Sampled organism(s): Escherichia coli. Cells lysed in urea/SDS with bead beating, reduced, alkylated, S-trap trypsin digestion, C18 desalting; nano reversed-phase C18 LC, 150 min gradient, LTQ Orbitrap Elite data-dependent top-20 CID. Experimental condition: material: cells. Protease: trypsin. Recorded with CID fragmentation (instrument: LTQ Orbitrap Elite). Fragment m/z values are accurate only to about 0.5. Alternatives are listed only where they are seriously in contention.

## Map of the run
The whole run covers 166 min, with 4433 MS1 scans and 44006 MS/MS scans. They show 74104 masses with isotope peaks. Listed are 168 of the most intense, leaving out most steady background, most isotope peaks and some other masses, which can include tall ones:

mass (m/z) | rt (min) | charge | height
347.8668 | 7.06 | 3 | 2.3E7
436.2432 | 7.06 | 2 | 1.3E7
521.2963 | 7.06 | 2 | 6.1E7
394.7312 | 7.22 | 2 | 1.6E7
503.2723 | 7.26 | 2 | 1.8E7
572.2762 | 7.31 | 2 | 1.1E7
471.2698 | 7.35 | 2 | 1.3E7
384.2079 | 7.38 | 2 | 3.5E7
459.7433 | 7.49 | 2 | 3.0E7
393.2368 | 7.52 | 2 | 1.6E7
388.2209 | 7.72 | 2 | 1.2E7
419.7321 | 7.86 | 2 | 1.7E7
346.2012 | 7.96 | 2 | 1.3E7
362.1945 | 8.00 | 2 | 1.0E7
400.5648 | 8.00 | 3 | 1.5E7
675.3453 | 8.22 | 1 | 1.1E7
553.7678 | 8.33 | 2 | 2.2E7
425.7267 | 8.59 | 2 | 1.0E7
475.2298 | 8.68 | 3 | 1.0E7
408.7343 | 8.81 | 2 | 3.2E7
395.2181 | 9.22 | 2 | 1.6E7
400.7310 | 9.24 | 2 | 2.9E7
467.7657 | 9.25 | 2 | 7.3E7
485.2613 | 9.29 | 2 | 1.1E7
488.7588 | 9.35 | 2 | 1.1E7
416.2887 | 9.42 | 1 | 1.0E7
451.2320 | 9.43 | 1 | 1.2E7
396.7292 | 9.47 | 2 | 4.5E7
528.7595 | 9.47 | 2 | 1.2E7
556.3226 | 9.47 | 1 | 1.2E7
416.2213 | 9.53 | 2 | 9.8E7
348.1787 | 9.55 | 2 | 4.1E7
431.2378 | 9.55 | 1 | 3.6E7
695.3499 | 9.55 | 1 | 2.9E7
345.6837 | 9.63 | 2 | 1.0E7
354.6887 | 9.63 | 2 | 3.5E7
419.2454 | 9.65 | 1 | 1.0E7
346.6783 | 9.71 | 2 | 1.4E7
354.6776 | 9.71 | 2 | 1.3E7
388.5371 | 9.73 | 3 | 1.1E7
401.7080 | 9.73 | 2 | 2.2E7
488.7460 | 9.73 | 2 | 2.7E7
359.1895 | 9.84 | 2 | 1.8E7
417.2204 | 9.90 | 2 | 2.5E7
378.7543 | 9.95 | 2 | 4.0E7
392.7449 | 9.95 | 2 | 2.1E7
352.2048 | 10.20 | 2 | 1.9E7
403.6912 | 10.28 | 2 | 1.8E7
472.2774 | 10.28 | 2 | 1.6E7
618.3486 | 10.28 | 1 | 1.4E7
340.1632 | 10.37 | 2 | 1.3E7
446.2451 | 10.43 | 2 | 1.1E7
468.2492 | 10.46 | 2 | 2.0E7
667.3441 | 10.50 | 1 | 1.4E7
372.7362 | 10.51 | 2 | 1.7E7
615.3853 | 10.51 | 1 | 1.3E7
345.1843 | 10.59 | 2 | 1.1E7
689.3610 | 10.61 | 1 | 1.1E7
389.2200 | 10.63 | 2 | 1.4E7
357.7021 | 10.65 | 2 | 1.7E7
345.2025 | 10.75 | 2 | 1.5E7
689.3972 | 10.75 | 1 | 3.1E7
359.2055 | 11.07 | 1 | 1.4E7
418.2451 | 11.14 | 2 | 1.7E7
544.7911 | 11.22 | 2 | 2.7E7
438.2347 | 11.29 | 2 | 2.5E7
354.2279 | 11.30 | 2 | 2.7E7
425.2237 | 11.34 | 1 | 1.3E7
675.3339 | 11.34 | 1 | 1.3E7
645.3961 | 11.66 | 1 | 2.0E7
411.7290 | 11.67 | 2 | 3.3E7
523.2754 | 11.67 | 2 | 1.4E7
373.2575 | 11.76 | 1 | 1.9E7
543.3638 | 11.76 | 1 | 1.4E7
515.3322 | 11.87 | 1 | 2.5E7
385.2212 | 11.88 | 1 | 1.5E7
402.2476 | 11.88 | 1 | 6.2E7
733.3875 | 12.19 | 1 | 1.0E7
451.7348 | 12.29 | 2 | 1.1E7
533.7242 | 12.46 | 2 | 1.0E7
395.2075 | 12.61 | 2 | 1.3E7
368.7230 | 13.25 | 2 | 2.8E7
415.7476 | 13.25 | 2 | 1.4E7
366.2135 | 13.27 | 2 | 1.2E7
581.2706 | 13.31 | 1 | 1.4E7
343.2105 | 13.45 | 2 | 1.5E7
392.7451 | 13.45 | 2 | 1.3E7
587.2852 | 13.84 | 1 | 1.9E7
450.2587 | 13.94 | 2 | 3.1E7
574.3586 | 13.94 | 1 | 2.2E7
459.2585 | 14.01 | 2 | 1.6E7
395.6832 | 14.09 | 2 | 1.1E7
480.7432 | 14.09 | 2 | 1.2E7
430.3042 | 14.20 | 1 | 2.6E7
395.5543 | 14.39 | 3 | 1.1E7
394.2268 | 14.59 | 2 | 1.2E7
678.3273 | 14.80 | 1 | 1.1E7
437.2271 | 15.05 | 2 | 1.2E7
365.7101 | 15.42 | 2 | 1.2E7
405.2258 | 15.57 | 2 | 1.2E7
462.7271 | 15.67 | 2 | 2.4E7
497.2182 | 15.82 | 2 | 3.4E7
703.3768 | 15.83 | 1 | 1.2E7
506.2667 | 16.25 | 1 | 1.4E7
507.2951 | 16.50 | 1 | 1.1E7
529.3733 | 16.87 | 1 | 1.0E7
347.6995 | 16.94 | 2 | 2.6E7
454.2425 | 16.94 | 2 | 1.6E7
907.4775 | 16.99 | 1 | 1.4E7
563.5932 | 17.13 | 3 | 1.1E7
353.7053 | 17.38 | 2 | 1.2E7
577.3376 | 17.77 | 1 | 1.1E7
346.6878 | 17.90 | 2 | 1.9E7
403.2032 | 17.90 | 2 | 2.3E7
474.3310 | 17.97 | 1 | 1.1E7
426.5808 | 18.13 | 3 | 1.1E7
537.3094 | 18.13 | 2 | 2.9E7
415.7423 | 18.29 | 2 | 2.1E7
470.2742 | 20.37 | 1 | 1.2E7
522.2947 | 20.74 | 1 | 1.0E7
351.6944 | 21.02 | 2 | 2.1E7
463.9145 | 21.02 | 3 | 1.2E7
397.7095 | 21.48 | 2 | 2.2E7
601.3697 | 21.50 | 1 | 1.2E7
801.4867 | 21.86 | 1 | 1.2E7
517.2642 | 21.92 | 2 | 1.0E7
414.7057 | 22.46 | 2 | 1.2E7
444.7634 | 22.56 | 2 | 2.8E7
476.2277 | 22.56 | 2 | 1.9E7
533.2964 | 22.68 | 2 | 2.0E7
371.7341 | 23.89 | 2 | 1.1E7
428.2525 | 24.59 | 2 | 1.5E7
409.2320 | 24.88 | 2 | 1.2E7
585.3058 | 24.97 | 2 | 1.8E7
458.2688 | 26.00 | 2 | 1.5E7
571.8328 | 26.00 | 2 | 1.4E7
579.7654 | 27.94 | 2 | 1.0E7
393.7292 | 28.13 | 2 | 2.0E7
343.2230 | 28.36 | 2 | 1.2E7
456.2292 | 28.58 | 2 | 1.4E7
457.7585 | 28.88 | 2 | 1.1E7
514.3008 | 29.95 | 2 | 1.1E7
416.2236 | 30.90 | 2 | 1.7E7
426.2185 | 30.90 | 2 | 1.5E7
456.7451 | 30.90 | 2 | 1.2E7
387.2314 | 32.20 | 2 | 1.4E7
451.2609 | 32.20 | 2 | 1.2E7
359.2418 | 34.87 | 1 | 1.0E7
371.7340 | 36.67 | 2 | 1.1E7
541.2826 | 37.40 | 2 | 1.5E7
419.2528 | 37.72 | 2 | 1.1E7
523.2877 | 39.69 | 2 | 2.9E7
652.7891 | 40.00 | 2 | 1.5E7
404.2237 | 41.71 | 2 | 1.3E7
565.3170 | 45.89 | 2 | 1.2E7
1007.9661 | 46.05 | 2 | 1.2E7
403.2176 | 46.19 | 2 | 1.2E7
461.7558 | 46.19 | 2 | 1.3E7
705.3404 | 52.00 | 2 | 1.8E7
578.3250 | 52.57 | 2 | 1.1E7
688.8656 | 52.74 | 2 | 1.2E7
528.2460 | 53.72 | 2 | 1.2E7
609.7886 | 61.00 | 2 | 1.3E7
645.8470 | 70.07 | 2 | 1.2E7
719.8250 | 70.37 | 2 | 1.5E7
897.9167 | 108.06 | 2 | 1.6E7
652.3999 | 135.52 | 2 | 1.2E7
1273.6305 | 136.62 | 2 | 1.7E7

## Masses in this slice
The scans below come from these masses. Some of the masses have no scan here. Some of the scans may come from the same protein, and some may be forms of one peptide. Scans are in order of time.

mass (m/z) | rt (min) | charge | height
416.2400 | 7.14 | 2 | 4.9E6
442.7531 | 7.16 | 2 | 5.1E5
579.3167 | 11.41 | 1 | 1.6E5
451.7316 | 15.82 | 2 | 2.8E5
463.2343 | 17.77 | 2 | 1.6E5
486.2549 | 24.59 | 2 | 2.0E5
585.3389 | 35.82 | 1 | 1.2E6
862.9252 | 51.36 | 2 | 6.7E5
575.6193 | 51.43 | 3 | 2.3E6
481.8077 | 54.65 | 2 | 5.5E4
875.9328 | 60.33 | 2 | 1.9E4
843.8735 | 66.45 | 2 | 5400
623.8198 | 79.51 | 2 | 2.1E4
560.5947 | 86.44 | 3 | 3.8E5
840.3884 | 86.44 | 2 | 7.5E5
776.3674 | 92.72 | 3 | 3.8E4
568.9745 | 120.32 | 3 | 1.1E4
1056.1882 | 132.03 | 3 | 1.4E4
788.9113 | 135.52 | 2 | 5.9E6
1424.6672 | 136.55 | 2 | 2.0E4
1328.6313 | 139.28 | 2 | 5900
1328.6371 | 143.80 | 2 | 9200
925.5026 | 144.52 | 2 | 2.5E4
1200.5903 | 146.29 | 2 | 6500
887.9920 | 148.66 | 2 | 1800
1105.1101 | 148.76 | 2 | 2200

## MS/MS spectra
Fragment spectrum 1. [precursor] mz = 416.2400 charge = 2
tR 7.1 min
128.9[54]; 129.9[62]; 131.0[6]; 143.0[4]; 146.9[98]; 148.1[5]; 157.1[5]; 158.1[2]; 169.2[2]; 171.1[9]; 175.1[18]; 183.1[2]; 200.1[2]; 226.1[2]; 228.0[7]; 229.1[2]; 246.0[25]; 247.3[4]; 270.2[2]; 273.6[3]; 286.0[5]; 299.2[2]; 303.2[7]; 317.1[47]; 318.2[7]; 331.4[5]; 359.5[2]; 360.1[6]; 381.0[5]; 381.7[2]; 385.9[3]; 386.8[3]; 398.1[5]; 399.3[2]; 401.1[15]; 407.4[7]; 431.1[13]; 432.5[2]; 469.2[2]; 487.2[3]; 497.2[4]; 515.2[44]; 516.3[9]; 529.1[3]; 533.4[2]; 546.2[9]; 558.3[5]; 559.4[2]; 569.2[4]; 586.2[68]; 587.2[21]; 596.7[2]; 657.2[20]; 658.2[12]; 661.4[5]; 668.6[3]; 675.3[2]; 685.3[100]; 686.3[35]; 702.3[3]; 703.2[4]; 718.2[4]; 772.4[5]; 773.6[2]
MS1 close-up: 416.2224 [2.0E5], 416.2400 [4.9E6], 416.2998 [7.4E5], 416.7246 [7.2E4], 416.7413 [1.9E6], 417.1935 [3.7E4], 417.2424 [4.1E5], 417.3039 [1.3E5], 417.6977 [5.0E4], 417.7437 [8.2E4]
Fragment ions:
146.9	y1 +K
246.0	y2 +V
317.1	y3 +A
675.3	y7
515.2	b5
586.2	b6 +A
685.3	b7 +V
497.2	b5-H2O
569.2	b6-NH3
128.9	a1
200.1	a2
487.2	a5
657.2	y7-H2O or a7
516.3	b5 13C
686.3	b7 13C
Top candidate: RAASEAVK (prob. 99%)
From: Small ribosomal subunit protein uS2 (rpsB, P0A7V2)

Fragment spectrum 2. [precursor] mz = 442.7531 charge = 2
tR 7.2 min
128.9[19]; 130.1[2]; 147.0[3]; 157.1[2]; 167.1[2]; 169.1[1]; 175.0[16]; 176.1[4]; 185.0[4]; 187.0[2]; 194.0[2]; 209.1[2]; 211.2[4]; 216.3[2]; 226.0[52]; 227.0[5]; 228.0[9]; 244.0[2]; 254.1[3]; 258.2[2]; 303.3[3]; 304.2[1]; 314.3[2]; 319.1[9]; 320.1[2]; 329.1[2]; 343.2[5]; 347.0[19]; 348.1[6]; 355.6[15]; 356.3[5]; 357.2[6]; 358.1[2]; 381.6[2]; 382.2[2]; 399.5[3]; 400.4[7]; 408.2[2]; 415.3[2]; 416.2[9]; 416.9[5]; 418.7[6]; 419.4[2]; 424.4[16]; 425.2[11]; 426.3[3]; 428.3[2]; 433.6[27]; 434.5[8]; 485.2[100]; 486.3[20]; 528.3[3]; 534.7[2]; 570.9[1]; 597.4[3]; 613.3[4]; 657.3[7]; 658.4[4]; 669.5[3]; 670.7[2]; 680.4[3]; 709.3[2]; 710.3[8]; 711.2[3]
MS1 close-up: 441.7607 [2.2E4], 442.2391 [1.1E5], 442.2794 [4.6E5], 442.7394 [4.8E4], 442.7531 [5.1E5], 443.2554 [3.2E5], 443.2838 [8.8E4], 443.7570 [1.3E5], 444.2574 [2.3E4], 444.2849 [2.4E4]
Fragment ions:
175.0	y1 +R
303.3	y2 +K
400.4	y3 +P
528.3	y4 +Q
657.3	y5 +E
228.0	b2 +VQ
357.2	b3 +E
485.2	b4 +Q
710.3	b6 +PK
355.6	b6++
211.2	b2-NH3
433.6	p-H2O++
486.3	b4 13C
711.2	b6 13C
Top candidate: VQEQPKR (prob. 98%)
From: Protein TonB (tonB, P02929)

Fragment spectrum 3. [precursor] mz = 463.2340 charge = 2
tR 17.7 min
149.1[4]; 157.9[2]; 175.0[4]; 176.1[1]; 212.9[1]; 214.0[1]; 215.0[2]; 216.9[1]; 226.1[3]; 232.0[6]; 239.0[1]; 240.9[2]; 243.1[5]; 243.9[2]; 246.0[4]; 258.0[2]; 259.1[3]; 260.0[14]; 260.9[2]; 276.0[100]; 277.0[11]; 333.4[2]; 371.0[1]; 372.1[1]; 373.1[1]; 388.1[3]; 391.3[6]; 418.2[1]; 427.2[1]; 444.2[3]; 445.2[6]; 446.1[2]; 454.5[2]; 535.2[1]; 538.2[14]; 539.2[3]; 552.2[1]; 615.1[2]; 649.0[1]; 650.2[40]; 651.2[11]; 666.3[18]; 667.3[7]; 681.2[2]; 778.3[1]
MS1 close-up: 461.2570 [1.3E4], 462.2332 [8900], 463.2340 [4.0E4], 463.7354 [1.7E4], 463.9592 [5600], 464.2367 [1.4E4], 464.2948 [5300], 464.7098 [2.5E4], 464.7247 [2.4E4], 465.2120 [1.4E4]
Fragment ions:
175.0	y1 +R
276.0	y2 +T
391.3	y3 +D
538.2	y4 +F
666.3	y5 +K
260.0	b2 +MQ
388.1	b3 +K
650.2	b5 +FD
258.0	y2-H2O
259.1	y2-NH3
243.1	b2-NH3
232.0	a2
539.2	y4 13C
651.2	b5 13C
667.3	y5 13C
Top candidate: MQKFDTR (prob. 99%)
From: Glycine--tRNA ligase alpha subunit (glyQ, P00960)

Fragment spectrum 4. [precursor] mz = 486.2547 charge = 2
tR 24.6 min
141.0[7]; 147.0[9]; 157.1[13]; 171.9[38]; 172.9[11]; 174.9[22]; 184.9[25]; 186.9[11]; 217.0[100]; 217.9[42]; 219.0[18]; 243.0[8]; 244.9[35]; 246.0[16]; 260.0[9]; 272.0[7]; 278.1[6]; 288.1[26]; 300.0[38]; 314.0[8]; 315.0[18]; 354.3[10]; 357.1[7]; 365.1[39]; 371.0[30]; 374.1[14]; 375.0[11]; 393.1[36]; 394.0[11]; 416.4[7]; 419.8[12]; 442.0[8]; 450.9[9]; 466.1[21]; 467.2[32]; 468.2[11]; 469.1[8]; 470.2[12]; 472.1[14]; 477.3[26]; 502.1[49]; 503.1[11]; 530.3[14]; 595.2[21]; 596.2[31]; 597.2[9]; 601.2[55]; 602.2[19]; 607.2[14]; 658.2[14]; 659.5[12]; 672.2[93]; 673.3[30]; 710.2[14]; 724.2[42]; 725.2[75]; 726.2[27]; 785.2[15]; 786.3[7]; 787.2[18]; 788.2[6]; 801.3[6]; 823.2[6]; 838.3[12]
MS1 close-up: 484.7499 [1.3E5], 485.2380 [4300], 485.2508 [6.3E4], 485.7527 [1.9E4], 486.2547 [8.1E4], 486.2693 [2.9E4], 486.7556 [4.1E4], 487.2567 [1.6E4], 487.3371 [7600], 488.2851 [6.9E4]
Fragment ions:
147.0	y1 +K
278.1	y2 +M
365.1	y3 +S
502.1	y4 +H
601.2	y5 +V
672.2	y6 +A
785.2	y7 +I
393.1	y7++
450.9	y8++ +D
186.9	b2 +AD
300.0	b3 +I
371.0	b4 +A
470.2	b5 +V
607.2	b6 +H
260.0	y2-H2O
272.0	a3
477.3	p-H2O++
503.1	y4 13C
602.2	y5 13C
673.3	y6 13C
786.3	y7 13C
Top candidate: ADIAVHSMK (prob. 99%)
From: Porphobilinogen deaminase (hemC, P06983)

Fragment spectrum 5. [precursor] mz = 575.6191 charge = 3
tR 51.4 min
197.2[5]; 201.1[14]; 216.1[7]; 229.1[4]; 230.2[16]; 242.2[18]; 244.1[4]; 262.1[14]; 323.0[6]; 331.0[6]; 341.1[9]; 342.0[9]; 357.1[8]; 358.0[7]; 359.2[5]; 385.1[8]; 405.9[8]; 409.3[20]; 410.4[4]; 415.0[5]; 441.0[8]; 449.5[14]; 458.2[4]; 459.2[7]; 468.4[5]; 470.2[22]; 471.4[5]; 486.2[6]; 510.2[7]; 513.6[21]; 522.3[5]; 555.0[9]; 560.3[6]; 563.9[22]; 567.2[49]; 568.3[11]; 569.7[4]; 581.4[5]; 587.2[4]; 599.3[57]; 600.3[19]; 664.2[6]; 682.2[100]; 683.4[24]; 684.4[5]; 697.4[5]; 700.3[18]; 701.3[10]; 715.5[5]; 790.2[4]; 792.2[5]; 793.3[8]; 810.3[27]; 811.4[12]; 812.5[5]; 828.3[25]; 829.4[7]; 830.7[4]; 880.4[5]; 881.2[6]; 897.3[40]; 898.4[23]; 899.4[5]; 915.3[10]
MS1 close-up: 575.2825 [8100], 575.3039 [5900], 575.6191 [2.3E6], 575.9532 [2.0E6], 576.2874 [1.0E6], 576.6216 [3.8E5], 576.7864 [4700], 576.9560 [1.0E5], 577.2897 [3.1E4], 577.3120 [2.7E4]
Fragment ions:
262.1	y2 +DK
409.3	y3 +F
510.2	y4 +T
567.2	y5 +G
682.2	y6 +D
810.3	y7 +Q
897.3	y8 +S
563.9	y10++ +TQ
242.2	b2 +LK
357.1	b3 +D
470.2	b4 +L
599.3	b5 +E
700.3	b6 +T
828.3	b7 +Q
915.3	b8 +S
458.2	b8++
522.3	b9++ +Q
244.1	y2-H2O
664.2	y6-H2O
793.3	y7-NH3
410.4	y3 13C
568.3	y5 13C
600.3	b5 13C
683.4	y6 13C
701.3	b6 13C
811.4	y7 13C
829.4	b7 13C
898.4	y8 13C
Top candidate: LKDLETQSQDGTFDK (prob. 99%)
From: Small ribosomal subunit protein uS2 (rpsB, P0A7V2)

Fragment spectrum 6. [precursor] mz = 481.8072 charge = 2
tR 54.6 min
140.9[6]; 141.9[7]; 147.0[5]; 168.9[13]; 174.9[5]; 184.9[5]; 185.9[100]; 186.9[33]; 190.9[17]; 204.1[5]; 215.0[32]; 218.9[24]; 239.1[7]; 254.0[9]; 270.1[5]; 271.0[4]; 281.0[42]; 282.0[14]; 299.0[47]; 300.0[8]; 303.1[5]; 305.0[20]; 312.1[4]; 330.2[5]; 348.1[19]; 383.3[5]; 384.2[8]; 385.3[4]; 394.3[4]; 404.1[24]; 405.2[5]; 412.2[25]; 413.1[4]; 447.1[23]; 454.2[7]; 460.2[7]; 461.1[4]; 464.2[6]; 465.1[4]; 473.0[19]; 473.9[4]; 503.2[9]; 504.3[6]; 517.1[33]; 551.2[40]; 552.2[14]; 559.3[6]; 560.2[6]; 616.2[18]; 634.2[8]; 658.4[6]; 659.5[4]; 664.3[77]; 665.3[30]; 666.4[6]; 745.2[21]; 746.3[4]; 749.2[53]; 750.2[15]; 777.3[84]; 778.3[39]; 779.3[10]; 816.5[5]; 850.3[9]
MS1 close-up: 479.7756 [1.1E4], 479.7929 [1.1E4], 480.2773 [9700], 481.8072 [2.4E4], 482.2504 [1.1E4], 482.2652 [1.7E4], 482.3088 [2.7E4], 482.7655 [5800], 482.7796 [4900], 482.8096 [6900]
Fragment ions:
147.0	y1 +K
305.0	y3 +GT
404.1	y4 +V
551.2	y5 +F
664.3	y6 +L
777.3	y7 +I
185.9	b2 +GK
299.0	b3 +I
412.2	b4 +L
559.3	b5 +F
658.4	b6 +V
816.5	b8 +GT
168.9	b2-NH3
281.0	b3-H2O
384.2	a4
473.0	p-H2O++
405.2	y4 13C
413.1	b4 13C
552.2	y5 13C
665.3	y6 13C
778.3	y7 13C
Top candidate: GKILFVGTK (prob. 99%)
From: Small ribosomal subunit protein uS2 (rpsB, P0A7V2)

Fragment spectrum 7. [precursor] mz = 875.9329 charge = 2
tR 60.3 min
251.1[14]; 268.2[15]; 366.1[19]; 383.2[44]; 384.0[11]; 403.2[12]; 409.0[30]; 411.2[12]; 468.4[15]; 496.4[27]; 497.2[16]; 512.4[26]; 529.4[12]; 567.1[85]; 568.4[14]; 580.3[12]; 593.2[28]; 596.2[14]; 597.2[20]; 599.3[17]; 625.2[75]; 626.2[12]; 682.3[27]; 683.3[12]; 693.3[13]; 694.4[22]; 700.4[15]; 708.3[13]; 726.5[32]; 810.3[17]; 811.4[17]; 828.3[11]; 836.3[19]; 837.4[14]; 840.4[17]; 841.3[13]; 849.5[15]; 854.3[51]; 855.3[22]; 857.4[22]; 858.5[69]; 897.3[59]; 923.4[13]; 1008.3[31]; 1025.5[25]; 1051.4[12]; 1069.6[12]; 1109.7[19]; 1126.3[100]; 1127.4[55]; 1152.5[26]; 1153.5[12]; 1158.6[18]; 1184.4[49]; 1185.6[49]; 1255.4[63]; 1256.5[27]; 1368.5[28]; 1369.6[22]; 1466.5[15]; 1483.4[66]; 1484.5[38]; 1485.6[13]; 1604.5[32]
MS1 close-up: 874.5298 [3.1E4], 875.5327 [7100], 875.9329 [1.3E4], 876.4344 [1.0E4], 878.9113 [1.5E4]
Compared with scan 5, the neutral mass is about 26.02 Da heavier. Shared peaks include that scan's y3, y5, y6, y7 and y8. Moved by the same mass: that scan's b2 to 268.2, b3 to 383.2, b4 to 496.4, b5 to 625.2, b6 to 726.5.
Fragment ions:
409.0	y3 +FDK
567.1	y5 +GT
682.3	y6 +D
810.3	y7 +Q
897.3	y8 +S
1025.5	y9 +Q
1126.3	y10 +T
1255.4	y11 +E
1368.5	y12 +L
1483.4	y13 +D
268.2	b2 +[Delta:H(2)C(2)]-LK
383.2	b3 +D
496.4	b4 +L
625.2	b5 +E
726.5	b6 +T
854.3	b7 +Q
1069.6	b9 +SQ
1184.4	b10 +D
1604.5	b14
1466.5	y13-NH3
251.1	b2-NH3
366.1	b3-NH3
708.3	b6-H2O
836.3	b7-H2O
923.4	b8-H2O
1051.4	b9-H2O
597.2	a5
626.2	b5 13C
683.3	y6 13C
855.3	b7 13C
1127.4	y10 13C
1256.5	y11 13C
1369.6	y12 13C
1484.5	y13 13C
Top candidate: [Delta:H(2)C(2)]-LKDLETQSQDGTFDK (prob. 70%)
From: Small ribosomal subunit protein uS2 (rpsB, P0A7V2), if the peptide is right

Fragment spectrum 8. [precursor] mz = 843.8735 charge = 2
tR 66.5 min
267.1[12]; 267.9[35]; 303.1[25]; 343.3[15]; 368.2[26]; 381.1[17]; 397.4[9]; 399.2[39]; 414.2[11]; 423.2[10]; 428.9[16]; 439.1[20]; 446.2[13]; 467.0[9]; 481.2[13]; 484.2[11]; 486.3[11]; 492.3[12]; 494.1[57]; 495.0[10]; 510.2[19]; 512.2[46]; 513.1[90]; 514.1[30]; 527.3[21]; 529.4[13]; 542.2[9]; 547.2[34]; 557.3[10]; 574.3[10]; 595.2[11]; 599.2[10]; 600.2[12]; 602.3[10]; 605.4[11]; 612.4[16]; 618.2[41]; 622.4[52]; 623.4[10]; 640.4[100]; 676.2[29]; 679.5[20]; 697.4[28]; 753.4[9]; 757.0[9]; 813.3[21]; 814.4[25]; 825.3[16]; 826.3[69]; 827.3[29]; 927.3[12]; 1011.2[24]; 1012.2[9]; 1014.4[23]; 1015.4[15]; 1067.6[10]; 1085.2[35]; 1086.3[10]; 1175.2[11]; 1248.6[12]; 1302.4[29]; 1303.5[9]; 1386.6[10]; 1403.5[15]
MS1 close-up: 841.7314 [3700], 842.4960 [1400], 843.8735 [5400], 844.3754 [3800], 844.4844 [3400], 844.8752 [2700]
Fragment ions:
513.1	y4
676.2	y5 +Y
813.3	y6 +H
927.3	y7 +N
1014.4	y8 +S
1085.2	y9 +A
1248.6	y10 +Y
368.2	b3 +GYF
439.1	b4 +A
602.3	b5 +Y
1011.2	b9
1302.4	b11 +YQ
1403.5	b12 +T
267.1	y2-NH3
574.3	a5
514.1	y4 13C
1012.2	b9 13C
1015.4	y8 13C
1086.3	y9 13C
1303.5	b11 13C
Top candidate: GYFAYASNHYQTHQ (prob. 99%)
From: Glutarate 2-hydroxylase (glaH, P76621)

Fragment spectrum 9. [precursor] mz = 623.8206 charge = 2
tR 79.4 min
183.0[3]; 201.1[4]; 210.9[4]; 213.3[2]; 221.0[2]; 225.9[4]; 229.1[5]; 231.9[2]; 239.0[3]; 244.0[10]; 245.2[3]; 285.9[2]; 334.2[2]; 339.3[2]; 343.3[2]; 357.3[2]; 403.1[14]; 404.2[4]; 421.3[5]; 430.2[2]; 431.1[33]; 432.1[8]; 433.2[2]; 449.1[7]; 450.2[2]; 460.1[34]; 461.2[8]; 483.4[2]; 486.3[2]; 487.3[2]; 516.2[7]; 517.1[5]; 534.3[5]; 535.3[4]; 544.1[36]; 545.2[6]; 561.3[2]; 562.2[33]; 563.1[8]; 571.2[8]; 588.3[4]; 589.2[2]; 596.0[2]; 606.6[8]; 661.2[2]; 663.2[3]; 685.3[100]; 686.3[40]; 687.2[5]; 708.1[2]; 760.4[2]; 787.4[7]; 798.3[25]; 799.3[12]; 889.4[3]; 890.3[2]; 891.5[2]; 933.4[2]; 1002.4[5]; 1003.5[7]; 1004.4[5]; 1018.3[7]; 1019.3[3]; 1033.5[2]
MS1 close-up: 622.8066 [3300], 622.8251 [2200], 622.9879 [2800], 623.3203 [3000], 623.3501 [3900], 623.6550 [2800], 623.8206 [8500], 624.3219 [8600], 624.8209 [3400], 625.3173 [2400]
Fragment ions:
460.1	y4
588.3	y5 +Q
685.3	y6 +P
798.3	y7 +L
229.1	b2 +EV
449.1	b4 +GY
562.2	b5 +L
787.4	b7 +PQ
571.2	y5-NH3
431.1	b4-H2O
544.1	b5-H2O
201.1	a2
534.3	a5
450.2	b4 13C
461.2	y4 13C
545.2	b5-H2O 13C
563.1	b5 13C
589.2	y5 13C
686.3	y6 13C
799.3	y7 13C
Top candidate: EVGYLPQPMGR (prob. 99%)
From: HTH-type transcriptional repressor CytR (cytR, P0ACN9)

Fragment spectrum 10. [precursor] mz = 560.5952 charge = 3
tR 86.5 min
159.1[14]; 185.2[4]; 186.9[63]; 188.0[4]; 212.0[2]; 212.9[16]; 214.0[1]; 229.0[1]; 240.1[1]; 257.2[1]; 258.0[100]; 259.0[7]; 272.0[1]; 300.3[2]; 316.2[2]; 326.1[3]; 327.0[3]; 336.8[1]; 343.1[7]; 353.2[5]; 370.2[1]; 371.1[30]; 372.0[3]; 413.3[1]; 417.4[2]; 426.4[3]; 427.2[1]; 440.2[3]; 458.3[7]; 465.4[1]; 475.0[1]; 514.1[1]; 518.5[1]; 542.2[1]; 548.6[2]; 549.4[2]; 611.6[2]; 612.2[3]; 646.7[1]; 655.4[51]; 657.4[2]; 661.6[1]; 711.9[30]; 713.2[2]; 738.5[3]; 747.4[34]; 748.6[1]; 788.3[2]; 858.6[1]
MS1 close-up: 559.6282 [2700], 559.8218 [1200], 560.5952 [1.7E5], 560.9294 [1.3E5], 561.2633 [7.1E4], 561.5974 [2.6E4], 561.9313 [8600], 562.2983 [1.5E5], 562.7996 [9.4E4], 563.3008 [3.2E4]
Fragment ions:
426.4	y3 +NHR
612.2	y9++
655.4	y10++ +S
711.9	y11++ +L
747.4	y12++ +A
186.9	b2 +DA
258.0	b3 +A
371.1	b4 +L
458.3	b5 +S
738.5	y12-H2O++
353.2	b4-H2O
440.2	b5-H2O
159.1	a2
343.1	a4
372.0	b4 13C
427.2	y3 13C
Top candidate: DAALSC[Carbamidomethyl]DQFFVNHR (prob. 90%)
From: Small ribosomal subunit protein uS2 (rpsB, P0A7V2)

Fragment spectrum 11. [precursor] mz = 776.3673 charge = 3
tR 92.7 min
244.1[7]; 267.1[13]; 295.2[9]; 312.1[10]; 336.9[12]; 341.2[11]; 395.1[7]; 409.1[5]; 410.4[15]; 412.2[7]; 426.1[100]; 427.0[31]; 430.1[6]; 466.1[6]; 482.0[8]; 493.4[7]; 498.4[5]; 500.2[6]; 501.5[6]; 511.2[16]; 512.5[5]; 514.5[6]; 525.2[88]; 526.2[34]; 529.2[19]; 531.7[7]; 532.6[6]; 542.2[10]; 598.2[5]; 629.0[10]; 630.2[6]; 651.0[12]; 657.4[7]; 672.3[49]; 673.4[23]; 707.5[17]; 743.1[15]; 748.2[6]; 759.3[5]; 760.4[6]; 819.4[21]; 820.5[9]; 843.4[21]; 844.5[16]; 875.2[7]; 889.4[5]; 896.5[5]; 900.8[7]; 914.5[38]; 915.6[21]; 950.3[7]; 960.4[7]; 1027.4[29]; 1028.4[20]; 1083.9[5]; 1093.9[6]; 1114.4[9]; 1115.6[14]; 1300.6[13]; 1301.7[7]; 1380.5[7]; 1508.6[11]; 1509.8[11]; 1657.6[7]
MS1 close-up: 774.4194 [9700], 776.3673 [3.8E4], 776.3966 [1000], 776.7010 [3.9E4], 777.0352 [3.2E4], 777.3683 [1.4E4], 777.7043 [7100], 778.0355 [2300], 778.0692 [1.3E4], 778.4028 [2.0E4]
Fragment ions:
312.1	y2 +HR
426.1	y3 +N
525.2	y4 +V
672.3	y5 +F
336.9	y5++
819.4	y6 +F
410.4	y6++
531.7	y8++ +DQ
1300.6	y10 +SC[Trioxidation]
651.0	y10++
707.5	y11++ +L
743.1	y12++ +A
430.1	b5
529.2	b6 +V
657.4	b7 +K
843.4	b9 +DA
914.5	b10 +A
1027.4	b11 +L
514.5	b11++
1114.4	b12 +S
1380.5	b14 +C[Trioxidation]D
1508.6	b15 +Q
295.2	y2-NH3
409.1	y3-NH3
1083.9	y19-H2O++
341.2	b4-H2O
412.2	b5-H2O
511.2	b6-H2O
427.0	y3 13C
526.2	y4 13C
673.4	y5 13C
820.5	y6 13C
915.6	b10 13C
1028.4	b11 13C
1301.7	y10 13C
Top candidate: AASEAVKDAALSC[Trioxidation]DQFFVNHR (prob. 85%)
From: Small ribosomal subunit protein uS2 (rpsB, P0A7V2)

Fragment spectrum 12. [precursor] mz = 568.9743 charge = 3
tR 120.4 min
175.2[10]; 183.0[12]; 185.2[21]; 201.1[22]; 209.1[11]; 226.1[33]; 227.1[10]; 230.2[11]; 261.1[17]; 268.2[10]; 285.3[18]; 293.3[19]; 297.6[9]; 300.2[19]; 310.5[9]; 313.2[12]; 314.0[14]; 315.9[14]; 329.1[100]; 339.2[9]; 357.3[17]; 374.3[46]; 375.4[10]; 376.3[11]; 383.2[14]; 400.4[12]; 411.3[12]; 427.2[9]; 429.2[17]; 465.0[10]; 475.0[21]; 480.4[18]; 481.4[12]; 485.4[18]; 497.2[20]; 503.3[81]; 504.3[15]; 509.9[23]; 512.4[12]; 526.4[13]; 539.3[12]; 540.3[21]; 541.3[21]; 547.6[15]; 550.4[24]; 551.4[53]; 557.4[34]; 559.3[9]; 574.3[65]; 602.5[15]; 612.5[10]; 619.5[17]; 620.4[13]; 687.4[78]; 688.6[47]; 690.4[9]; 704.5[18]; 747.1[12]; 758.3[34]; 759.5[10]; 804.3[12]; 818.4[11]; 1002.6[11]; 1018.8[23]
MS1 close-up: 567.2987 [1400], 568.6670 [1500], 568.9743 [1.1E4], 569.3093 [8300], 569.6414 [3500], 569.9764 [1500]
Fragment ions:
261.1	y2 +NK
374.3	y3 +L
503.3	y4 +E
574.3	y5 +A
687.4	y6 +L
758.3	y7 +A
230.2	b2 +KT
329.1	b3 +V
557.4	b5 +PM
704.5	b6 +F
818.4	b7 +N
509.9	b9++ +EA
357.3	y3-NH3
539.3	b5-H2O
540.3	b5-NH3
375.4	y3 13C
504.3	y4 13C
Top candidate: KTVPMFNEALAELNK (prob. 99%)
From: Small ribosomal subunit protein uS2 (rpsB, P0A7V2)

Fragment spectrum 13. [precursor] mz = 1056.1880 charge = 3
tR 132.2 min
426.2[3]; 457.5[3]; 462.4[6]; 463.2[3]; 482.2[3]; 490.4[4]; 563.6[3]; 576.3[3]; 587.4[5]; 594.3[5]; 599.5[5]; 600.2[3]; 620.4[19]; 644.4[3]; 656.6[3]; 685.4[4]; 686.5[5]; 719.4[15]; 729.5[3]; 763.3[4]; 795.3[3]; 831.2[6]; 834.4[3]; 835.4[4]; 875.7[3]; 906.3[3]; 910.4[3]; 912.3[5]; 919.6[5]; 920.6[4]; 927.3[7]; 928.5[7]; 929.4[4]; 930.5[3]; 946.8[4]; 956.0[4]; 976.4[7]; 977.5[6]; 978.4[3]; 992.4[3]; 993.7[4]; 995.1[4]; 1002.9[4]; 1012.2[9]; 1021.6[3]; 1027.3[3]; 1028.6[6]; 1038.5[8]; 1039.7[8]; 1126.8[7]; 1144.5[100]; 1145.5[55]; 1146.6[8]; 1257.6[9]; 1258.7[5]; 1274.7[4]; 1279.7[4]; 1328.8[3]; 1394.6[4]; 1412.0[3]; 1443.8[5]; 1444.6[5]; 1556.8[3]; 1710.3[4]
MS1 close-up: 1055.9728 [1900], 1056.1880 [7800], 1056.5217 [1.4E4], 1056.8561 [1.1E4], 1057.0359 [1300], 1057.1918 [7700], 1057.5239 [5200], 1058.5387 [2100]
Fragment ions:
462.4	y4
620.4	y6 +GT
719.4	y7 +V
919.6	y9 +SI
976.4	y10 +G
1144.5	y12 +PA
1257.6	y13 +L
1328.8	y14 +A
1443.8	y15 +D
1556.8	y16 +L
831.2	b7
1012.2	b18++
912.3	b8-H2O
1145.5	y12 13C
1258.7	y13 13C
Top candidate: EDPRDAFVSNNYDSLDALPAGSIVGTSSLR (prob. 90%)
From: Porphobilinogen deaminase (hemC, P06983)

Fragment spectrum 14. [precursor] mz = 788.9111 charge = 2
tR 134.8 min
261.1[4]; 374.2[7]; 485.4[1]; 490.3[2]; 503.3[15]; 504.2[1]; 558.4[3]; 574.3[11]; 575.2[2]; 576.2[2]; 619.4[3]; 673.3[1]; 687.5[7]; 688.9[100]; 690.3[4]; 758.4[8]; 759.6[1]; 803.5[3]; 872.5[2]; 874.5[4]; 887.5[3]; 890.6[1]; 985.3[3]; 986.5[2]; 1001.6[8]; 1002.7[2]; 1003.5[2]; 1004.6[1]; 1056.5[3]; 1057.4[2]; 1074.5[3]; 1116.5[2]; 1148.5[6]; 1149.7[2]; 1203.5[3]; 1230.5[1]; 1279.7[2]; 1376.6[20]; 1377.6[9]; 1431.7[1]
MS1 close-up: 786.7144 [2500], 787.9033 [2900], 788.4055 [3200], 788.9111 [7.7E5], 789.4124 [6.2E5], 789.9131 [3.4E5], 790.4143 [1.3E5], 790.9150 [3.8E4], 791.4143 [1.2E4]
Relative to scan 12, this peptide measures about 128.09 Da lighter. The peaks in common include that scan's y2, y3, y4, y5, y6 and y7. Moved by the same mass: that scan's b6 to 576.2 (b5 here), b7 to 690.3 (b6 here).
Fragment ions:
261.1	y2 +NK
374.2	y3 +L
503.3	y4 +E
574.3	y5 +A
687.5	y6 +L
758.4	y7 +A
887.5	y8 +E
1001.6	y9 +N
1148.5	y10 +F
1376.6	y12 +PM
688.9	y12++
576.2	b5
690.3	b6 +N
1003.5	b9 +EAL
1074.5	b10 +A
1203.5	b11 +E
558.4	b5-H2O
673.3	b6-NH3
985.3	b9-H2O
1056.5	b10-H2O
504.2	y4 13C
575.2	y5 13C
1002.7	y9 13C
1004.6	b9 13C
1377.6	y12 13C
Top candidate: TVPMFNEALAELNK (prob. 99%)
From: Small ribosomal subunit protein uS2 (rpsB, P0A7V2)

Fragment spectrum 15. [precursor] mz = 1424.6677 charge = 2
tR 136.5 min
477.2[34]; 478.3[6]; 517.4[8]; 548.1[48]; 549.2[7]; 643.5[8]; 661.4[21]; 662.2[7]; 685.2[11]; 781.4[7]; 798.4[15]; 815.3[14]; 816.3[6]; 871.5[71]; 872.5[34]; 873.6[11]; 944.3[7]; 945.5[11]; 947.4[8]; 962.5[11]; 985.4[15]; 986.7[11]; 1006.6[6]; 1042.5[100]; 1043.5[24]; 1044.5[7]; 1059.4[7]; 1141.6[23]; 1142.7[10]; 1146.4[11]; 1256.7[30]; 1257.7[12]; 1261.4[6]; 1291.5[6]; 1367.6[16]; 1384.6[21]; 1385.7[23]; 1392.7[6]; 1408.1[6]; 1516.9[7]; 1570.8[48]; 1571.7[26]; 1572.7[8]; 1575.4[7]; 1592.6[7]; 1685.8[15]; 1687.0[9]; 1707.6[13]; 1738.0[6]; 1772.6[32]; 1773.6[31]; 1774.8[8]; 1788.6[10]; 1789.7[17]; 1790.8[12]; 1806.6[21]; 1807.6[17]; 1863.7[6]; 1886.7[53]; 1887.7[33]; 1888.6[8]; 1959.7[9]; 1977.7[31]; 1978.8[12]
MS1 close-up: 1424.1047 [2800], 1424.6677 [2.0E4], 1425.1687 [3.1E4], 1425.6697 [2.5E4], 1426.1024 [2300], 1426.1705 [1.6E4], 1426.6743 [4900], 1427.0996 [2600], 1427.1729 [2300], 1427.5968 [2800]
Fragment ions:
477.2	y4
548.1	y5 +A
661.4	y6 +L
871.5	y8 +PL
985.4	y9 +N
1042.5	y10 +G
1141.6	y11 +V
1256.7	y12 +D
1384.6	y13 +Q
1570.8	y15 +GE
1685.8	y16 +D
1772.6	y17 +S
1886.7	y18 +N
517.4	b5
815.3	b8 +GQL
962.5	b9 +F
1592.6	b15
1707.6	b16 +D
1806.6	b17 +V
1863.7	b18 +G
1977.7	b19 +N
643.5	y6-H2O
685.2	b7-NH3
798.4	b8-NH3
944.3	b9-H2O
945.5	b9-NH3
1059.4	b10-NH3
1146.4	b11-NH3
1261.4	b12-NH3
1575.4	b15-NH3
1788.6	b17-H2O
1789.7	b17-NH3
1959.7	b19-H2O
1367.6	y13-NH3 or y26++
478.3	y4 13C
549.2	y5 13C
662.2	y6 13C
816.3	b8 13C
872.5	y8 13C
1043.5	y10 13C
1142.7	y11 13C
1257.7	y12 13C
1571.7	y15 13C
1773.6	y17 13C
1790.8	b17-NH3 13C
1807.6	b17 13C
1887.7	y18 13C
1978.8	b19 13C
Top candidate: DSENAGQLFNSDGEQDVGNPLLASWGK (prob. 99%)
From: RecBCD enzyme subunit RecC (recC, P07648)

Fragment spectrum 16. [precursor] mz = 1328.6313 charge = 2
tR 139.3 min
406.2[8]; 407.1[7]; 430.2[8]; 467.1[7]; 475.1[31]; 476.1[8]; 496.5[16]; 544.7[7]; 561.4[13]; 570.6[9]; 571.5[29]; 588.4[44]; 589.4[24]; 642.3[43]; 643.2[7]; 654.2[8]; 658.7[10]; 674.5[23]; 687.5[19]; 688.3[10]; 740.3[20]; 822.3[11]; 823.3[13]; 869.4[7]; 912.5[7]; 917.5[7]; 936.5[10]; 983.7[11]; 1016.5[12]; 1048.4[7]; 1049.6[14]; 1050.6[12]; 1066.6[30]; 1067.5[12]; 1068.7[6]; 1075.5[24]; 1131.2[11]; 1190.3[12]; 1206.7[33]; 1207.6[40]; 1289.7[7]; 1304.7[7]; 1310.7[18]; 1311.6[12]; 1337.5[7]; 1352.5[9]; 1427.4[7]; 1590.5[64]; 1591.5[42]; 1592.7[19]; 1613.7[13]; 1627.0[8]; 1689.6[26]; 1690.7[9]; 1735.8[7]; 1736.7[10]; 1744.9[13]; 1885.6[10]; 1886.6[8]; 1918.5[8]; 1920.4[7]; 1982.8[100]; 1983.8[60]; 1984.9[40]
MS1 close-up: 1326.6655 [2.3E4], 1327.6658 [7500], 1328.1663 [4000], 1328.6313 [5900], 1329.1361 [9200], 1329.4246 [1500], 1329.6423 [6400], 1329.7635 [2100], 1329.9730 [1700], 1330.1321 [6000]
Fragment ions:
912.5	y9
1075.5	y10 +Y
1190.3	y11 +D
1590.5	y15
1689.6	y16 +V
1885.6	y18 +PV
1982.8	y19 +P
1206.7	y23++
674.5	b6
1066.6	b10
1744.9	b16
1048.4	b10-H2O
1049.6	b10-NH3
1207.6	b12-NH3
1067.5	b10 13C
1591.5	y15 13C
1690.7	y16 13C
1886.6	y18 13C
1983.8	y19 13C
Top candidate: MIPFNAPPVVGTELDYM[Oxidation]QSAMGSGK (prob. 70%); or MIPFNAPPVVGTELDYMQSAM[Oxidation]GSGK (prob. 20%)
From: dTDP-4-amino-4,6-dideoxygalactose transaminase (wecE, P27833)

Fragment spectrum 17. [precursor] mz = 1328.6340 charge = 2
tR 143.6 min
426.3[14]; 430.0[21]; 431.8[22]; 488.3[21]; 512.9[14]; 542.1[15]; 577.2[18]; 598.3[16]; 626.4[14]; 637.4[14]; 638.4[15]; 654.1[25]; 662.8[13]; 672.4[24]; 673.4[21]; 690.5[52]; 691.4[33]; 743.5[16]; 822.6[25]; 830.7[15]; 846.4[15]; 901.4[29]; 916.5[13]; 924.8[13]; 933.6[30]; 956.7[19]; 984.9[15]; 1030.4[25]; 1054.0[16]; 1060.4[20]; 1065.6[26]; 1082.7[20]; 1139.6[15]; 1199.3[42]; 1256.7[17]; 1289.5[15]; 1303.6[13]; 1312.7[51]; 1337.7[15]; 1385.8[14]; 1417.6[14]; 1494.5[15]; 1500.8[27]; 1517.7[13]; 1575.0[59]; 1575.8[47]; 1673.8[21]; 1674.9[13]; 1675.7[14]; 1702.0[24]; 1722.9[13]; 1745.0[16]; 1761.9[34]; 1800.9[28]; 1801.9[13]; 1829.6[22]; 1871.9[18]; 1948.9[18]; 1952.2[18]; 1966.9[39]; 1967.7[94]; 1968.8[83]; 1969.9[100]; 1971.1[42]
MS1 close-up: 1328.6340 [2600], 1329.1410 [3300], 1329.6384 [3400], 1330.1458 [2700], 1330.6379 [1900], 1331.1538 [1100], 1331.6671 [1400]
Fragment ions:
637.4	y7
1517.7	y14
1575.0	y15 +G
1673.8	y16 +V
1966.9	y19 +PPV
690.5	b6
1082.7	b10
1139.6	b11 +G
1500.8	y14-NH3
1948.9	y19-H2O
672.4	b6-H2O
1065.6	b10-NH3
1575.8	y15 13C
1674.9	y16 13C
Top candidate: M[Oxidation]IPFNAPPVVGTELDYMQSAMGSGK (prob. 60%)
From: dTDP-4-amino-4,6-dideoxygalactose transaminase (wecE, P27833), if the peptide is right

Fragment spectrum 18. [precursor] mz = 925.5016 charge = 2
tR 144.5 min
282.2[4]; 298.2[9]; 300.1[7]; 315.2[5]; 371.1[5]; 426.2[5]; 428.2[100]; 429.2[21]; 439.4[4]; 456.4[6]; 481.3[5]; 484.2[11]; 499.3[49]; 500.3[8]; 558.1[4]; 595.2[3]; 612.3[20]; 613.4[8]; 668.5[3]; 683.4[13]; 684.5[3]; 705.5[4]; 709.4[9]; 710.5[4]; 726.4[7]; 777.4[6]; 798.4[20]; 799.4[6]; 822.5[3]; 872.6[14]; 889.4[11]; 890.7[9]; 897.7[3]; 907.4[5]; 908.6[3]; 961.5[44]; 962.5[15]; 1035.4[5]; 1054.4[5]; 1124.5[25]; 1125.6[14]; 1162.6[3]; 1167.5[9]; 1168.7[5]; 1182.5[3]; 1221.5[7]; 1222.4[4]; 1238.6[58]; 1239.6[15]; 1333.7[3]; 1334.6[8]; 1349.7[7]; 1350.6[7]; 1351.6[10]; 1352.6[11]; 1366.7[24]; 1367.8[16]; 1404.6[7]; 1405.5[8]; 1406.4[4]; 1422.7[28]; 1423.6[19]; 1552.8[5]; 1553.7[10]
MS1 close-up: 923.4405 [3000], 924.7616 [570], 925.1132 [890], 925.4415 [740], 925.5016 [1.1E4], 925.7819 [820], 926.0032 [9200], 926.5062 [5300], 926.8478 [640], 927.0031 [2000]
Fragment ions:
428.2	y4
499.3	y5 +A
683.4	y7 +AL
798.4	y8 +D
961.5	y9 +Y
1124.5	y10 +Y
1238.6	y11 +N
1366.7	y12 +Q
1552.8	y13 +W
298.2	b3 +LAL
484.2	b4 +W
726.4	b6 +QN
889.4	b7 +Y
1167.5	b9 +YD
1351.6	b11 +AL
1422.7	b12 +A
1349.7	y12-NH3
709.4	b6-NH3
1333.7	b11-H2O
1334.6	b11-NH3
1404.6	b12-H2O
456.4	a4
612.3	b5 or y6
429.2	y4 13C
500.3	y5 13C
684.5	y7 13C
710.5	b6-NH3 13C
799.4	y8 13C
962.5	y9 13C
1125.6	y10 13C
1168.7	b9 13C
1239.6	y11 13C
1350.6	y12-NH3 13C
1352.6	b11 13C
1367.8	y12 13C
1423.6	b12 13C
Top candidate: LALWQNYYDALAPLAK (prob. 99%)
From: dTDP-4-amino-4,6-dideoxygalactose transaminase (wecE, P27833)

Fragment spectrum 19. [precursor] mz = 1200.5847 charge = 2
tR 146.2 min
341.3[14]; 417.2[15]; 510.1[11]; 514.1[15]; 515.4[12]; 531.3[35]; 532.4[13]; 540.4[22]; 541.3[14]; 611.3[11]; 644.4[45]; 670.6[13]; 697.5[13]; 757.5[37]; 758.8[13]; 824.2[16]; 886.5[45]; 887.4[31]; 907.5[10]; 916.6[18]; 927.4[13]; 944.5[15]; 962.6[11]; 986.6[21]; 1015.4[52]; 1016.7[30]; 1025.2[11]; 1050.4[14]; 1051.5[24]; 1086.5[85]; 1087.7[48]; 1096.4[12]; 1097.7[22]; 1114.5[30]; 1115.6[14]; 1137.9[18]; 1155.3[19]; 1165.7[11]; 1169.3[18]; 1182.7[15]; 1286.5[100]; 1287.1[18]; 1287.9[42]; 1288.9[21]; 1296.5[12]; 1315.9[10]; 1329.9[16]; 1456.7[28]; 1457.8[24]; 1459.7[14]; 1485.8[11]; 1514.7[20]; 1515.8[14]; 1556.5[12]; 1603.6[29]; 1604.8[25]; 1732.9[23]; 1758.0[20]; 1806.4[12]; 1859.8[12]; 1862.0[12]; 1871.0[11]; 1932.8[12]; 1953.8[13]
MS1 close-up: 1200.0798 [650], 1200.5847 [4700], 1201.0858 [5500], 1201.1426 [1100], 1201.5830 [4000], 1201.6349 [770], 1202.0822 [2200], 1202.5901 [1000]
Fragment ions:
417.2	y4
531.3	y5 +N
644.4	y6 +L
757.5	y7 +L
886.5	y8 +E
1015.4	y9 +E
1086.5	y10 +A
1286.5	y12 +SL
1456.7	y14 +GI
540.4	b6
944.5	b9 +EQM[Oxidation]
1114.5	b11 +GI
1514.7	b15
927.4	b9-NH3
1096.4	b11-H2O
1296.5	b13-H2O
532.4	y5 13C
887.4	y8 13C
1087.7	y10 13C
1115.6	b11 13C
1457.8	y14 13C
1515.8	b15 13C
Top candidate: GAPQDAEQM[Oxidation]GISLAEELLNNGAR (prob. 99%)
From: Porphobilinogen deaminase (hemC, P06983)

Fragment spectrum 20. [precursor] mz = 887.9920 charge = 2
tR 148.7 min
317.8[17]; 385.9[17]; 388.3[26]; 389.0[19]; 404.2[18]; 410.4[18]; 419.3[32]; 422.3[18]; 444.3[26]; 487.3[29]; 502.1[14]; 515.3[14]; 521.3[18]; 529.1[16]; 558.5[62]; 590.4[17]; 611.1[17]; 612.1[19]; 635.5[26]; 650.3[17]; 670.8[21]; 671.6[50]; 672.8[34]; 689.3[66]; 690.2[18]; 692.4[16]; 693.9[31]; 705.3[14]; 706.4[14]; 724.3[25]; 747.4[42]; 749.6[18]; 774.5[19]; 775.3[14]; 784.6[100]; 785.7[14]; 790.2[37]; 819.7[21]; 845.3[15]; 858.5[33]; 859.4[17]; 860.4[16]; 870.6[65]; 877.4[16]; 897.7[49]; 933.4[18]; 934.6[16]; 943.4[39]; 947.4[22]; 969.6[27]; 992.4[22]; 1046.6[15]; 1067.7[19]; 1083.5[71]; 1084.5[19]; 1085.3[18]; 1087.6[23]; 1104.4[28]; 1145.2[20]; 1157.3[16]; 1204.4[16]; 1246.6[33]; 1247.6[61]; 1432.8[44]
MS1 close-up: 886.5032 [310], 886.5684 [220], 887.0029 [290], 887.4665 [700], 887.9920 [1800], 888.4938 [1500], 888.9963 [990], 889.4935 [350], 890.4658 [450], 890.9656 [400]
Fragment ions:
388.3	y4
487.3	y5 +V
558.5	y6 +A
671.6	y7 +L
784.6	y8 +I
897.7	y9 +I
1083.5	y11 +DA
1246.6	y12 +Y
1432.8	y14 +GE
529.1	b5
692.4	b6 +Y
1104.4	b10
1087.6	b10-NH3
785.7	y8 13C
1084.5	y11 13C
Top candidate: LDNGEYDAIILAVAGLK (prob. 99%)
From: Porphobilinogen deaminase (hemC, P06983)

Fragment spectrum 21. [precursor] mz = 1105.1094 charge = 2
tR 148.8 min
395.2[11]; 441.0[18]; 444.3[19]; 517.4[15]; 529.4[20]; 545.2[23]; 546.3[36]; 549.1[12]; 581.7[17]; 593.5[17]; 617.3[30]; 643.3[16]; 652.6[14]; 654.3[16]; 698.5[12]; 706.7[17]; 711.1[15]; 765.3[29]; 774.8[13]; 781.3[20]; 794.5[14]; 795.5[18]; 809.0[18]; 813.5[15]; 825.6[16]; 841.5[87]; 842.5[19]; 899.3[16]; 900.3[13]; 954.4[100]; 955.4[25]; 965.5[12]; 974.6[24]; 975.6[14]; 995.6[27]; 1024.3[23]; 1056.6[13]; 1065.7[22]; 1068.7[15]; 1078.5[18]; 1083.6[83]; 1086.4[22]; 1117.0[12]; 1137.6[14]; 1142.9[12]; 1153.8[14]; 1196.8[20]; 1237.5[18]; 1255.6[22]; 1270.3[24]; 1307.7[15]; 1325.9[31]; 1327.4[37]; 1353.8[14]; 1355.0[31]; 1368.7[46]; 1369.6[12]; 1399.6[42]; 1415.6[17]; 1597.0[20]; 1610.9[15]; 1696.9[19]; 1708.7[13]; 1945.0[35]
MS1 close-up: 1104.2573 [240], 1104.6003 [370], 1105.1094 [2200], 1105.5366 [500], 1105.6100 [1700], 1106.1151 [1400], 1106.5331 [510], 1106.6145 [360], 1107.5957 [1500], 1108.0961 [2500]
Fragment ions:
841.5	y7
954.4	y8 +L
1083.6	y9 +E
1325.9	y11 +EI
813.5	b8
1255.6	b12
1368.7	b13 +L
1065.7	y9-H2O
1307.7	y11-H2O
395.2	b4-H2O
795.5	b8-H2O
995.6	b10-H2O
842.5	y7 13C
955.4	y8 13C
1369.6	b13 13C
Top candidate: ELGLAVETAEIELPELDVLR (prob. 90%)
From: Anaerobic glycerol-3-phosphate dehydrogenase subunit B (glpB, P13033)

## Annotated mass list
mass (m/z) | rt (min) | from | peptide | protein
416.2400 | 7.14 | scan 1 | RAASEAVK | rpsB
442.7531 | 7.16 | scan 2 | VQEQPKR | tonB
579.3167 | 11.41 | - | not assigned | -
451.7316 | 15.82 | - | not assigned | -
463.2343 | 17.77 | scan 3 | MQKFDTR | glyQ
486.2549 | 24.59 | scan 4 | ADIAVHSMK | hemC
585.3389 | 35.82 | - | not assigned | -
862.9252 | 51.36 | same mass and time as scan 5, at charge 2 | LKDLETQSQDGTFDK | rpsB
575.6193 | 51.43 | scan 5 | LKDLETQSQDGTFDK | rpsB
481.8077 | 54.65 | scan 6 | GKILFVGTK | rpsB
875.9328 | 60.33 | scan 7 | [Delta:H(2)C(2)]-LKDLETQSQDGTFDK (uncertain) | rpsB, if the peptide is right
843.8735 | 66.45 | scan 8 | GYFAYASNHYQTHQ | glaH
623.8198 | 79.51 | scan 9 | EVGYLPQPMGR | cytR
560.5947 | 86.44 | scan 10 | DAALSC[Carbamidomethyl]DQFFVNHR | rpsB
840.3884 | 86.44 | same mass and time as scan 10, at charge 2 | DAALSC[Carbamidomethyl]DQFFVNHR | rpsB
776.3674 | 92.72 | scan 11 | AASEAVKDAALSC[Trioxidation]DQFFVNHR | rpsB
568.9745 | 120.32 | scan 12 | KTVPMFNEALAELNK | rpsB
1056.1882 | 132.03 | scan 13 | EDPRDAFVSNNYDSLDALPAGSIVGTSSLR | hemC
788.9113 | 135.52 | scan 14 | TVPMFNEALAELNK | rpsB
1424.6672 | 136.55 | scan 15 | DSENAGQLFNSDGEQDVGNPLLASWGK | recC
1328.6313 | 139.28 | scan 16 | MIPFNAPPVVGTELDYM[Oxidation]QSAMGSGK (site uncertain) | wecE
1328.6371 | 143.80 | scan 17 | M[Oxidation]IPFNAPPVVGTELDYMQSAMGSGK (uncertain) | wecE, if the peptide is right
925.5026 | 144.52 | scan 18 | LALWQNYYDALAPLAK | wecE
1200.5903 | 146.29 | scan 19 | GAPQDAEQM[Oxidation]GISLAEELLNNGAR | hemC
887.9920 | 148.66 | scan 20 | LDNGEYDAIILAVAGLK | hemC
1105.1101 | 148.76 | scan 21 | ELGLAVETAEIELPELDVLR | glpB

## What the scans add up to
- Scans 1, 5, 6, 10, 11, 12 and 14: 7 peptides of Small ribosomal subunit protein uS2 (rpsB, P0A7V2). These scans cover residues 45-59, 65-95 and 114-128 of its 241 residues. Scan 7 may belong here too.
- Scans 4, 13, 19 and 20: 4 peptides of Porphobilinogen deaminase (hemC, P06983). These scans cover residues 75-83, 102-131, 159-175 and 278-300 of its 313 residues.
- Scans 16 and 18: 2 peptides of dTDP-4-amino-4,6-dideoxygalactose transaminase (wecE, P27833). These scans cover residues 1-25 and 258-273 of its 376 residues. Scan 17 may belong here too.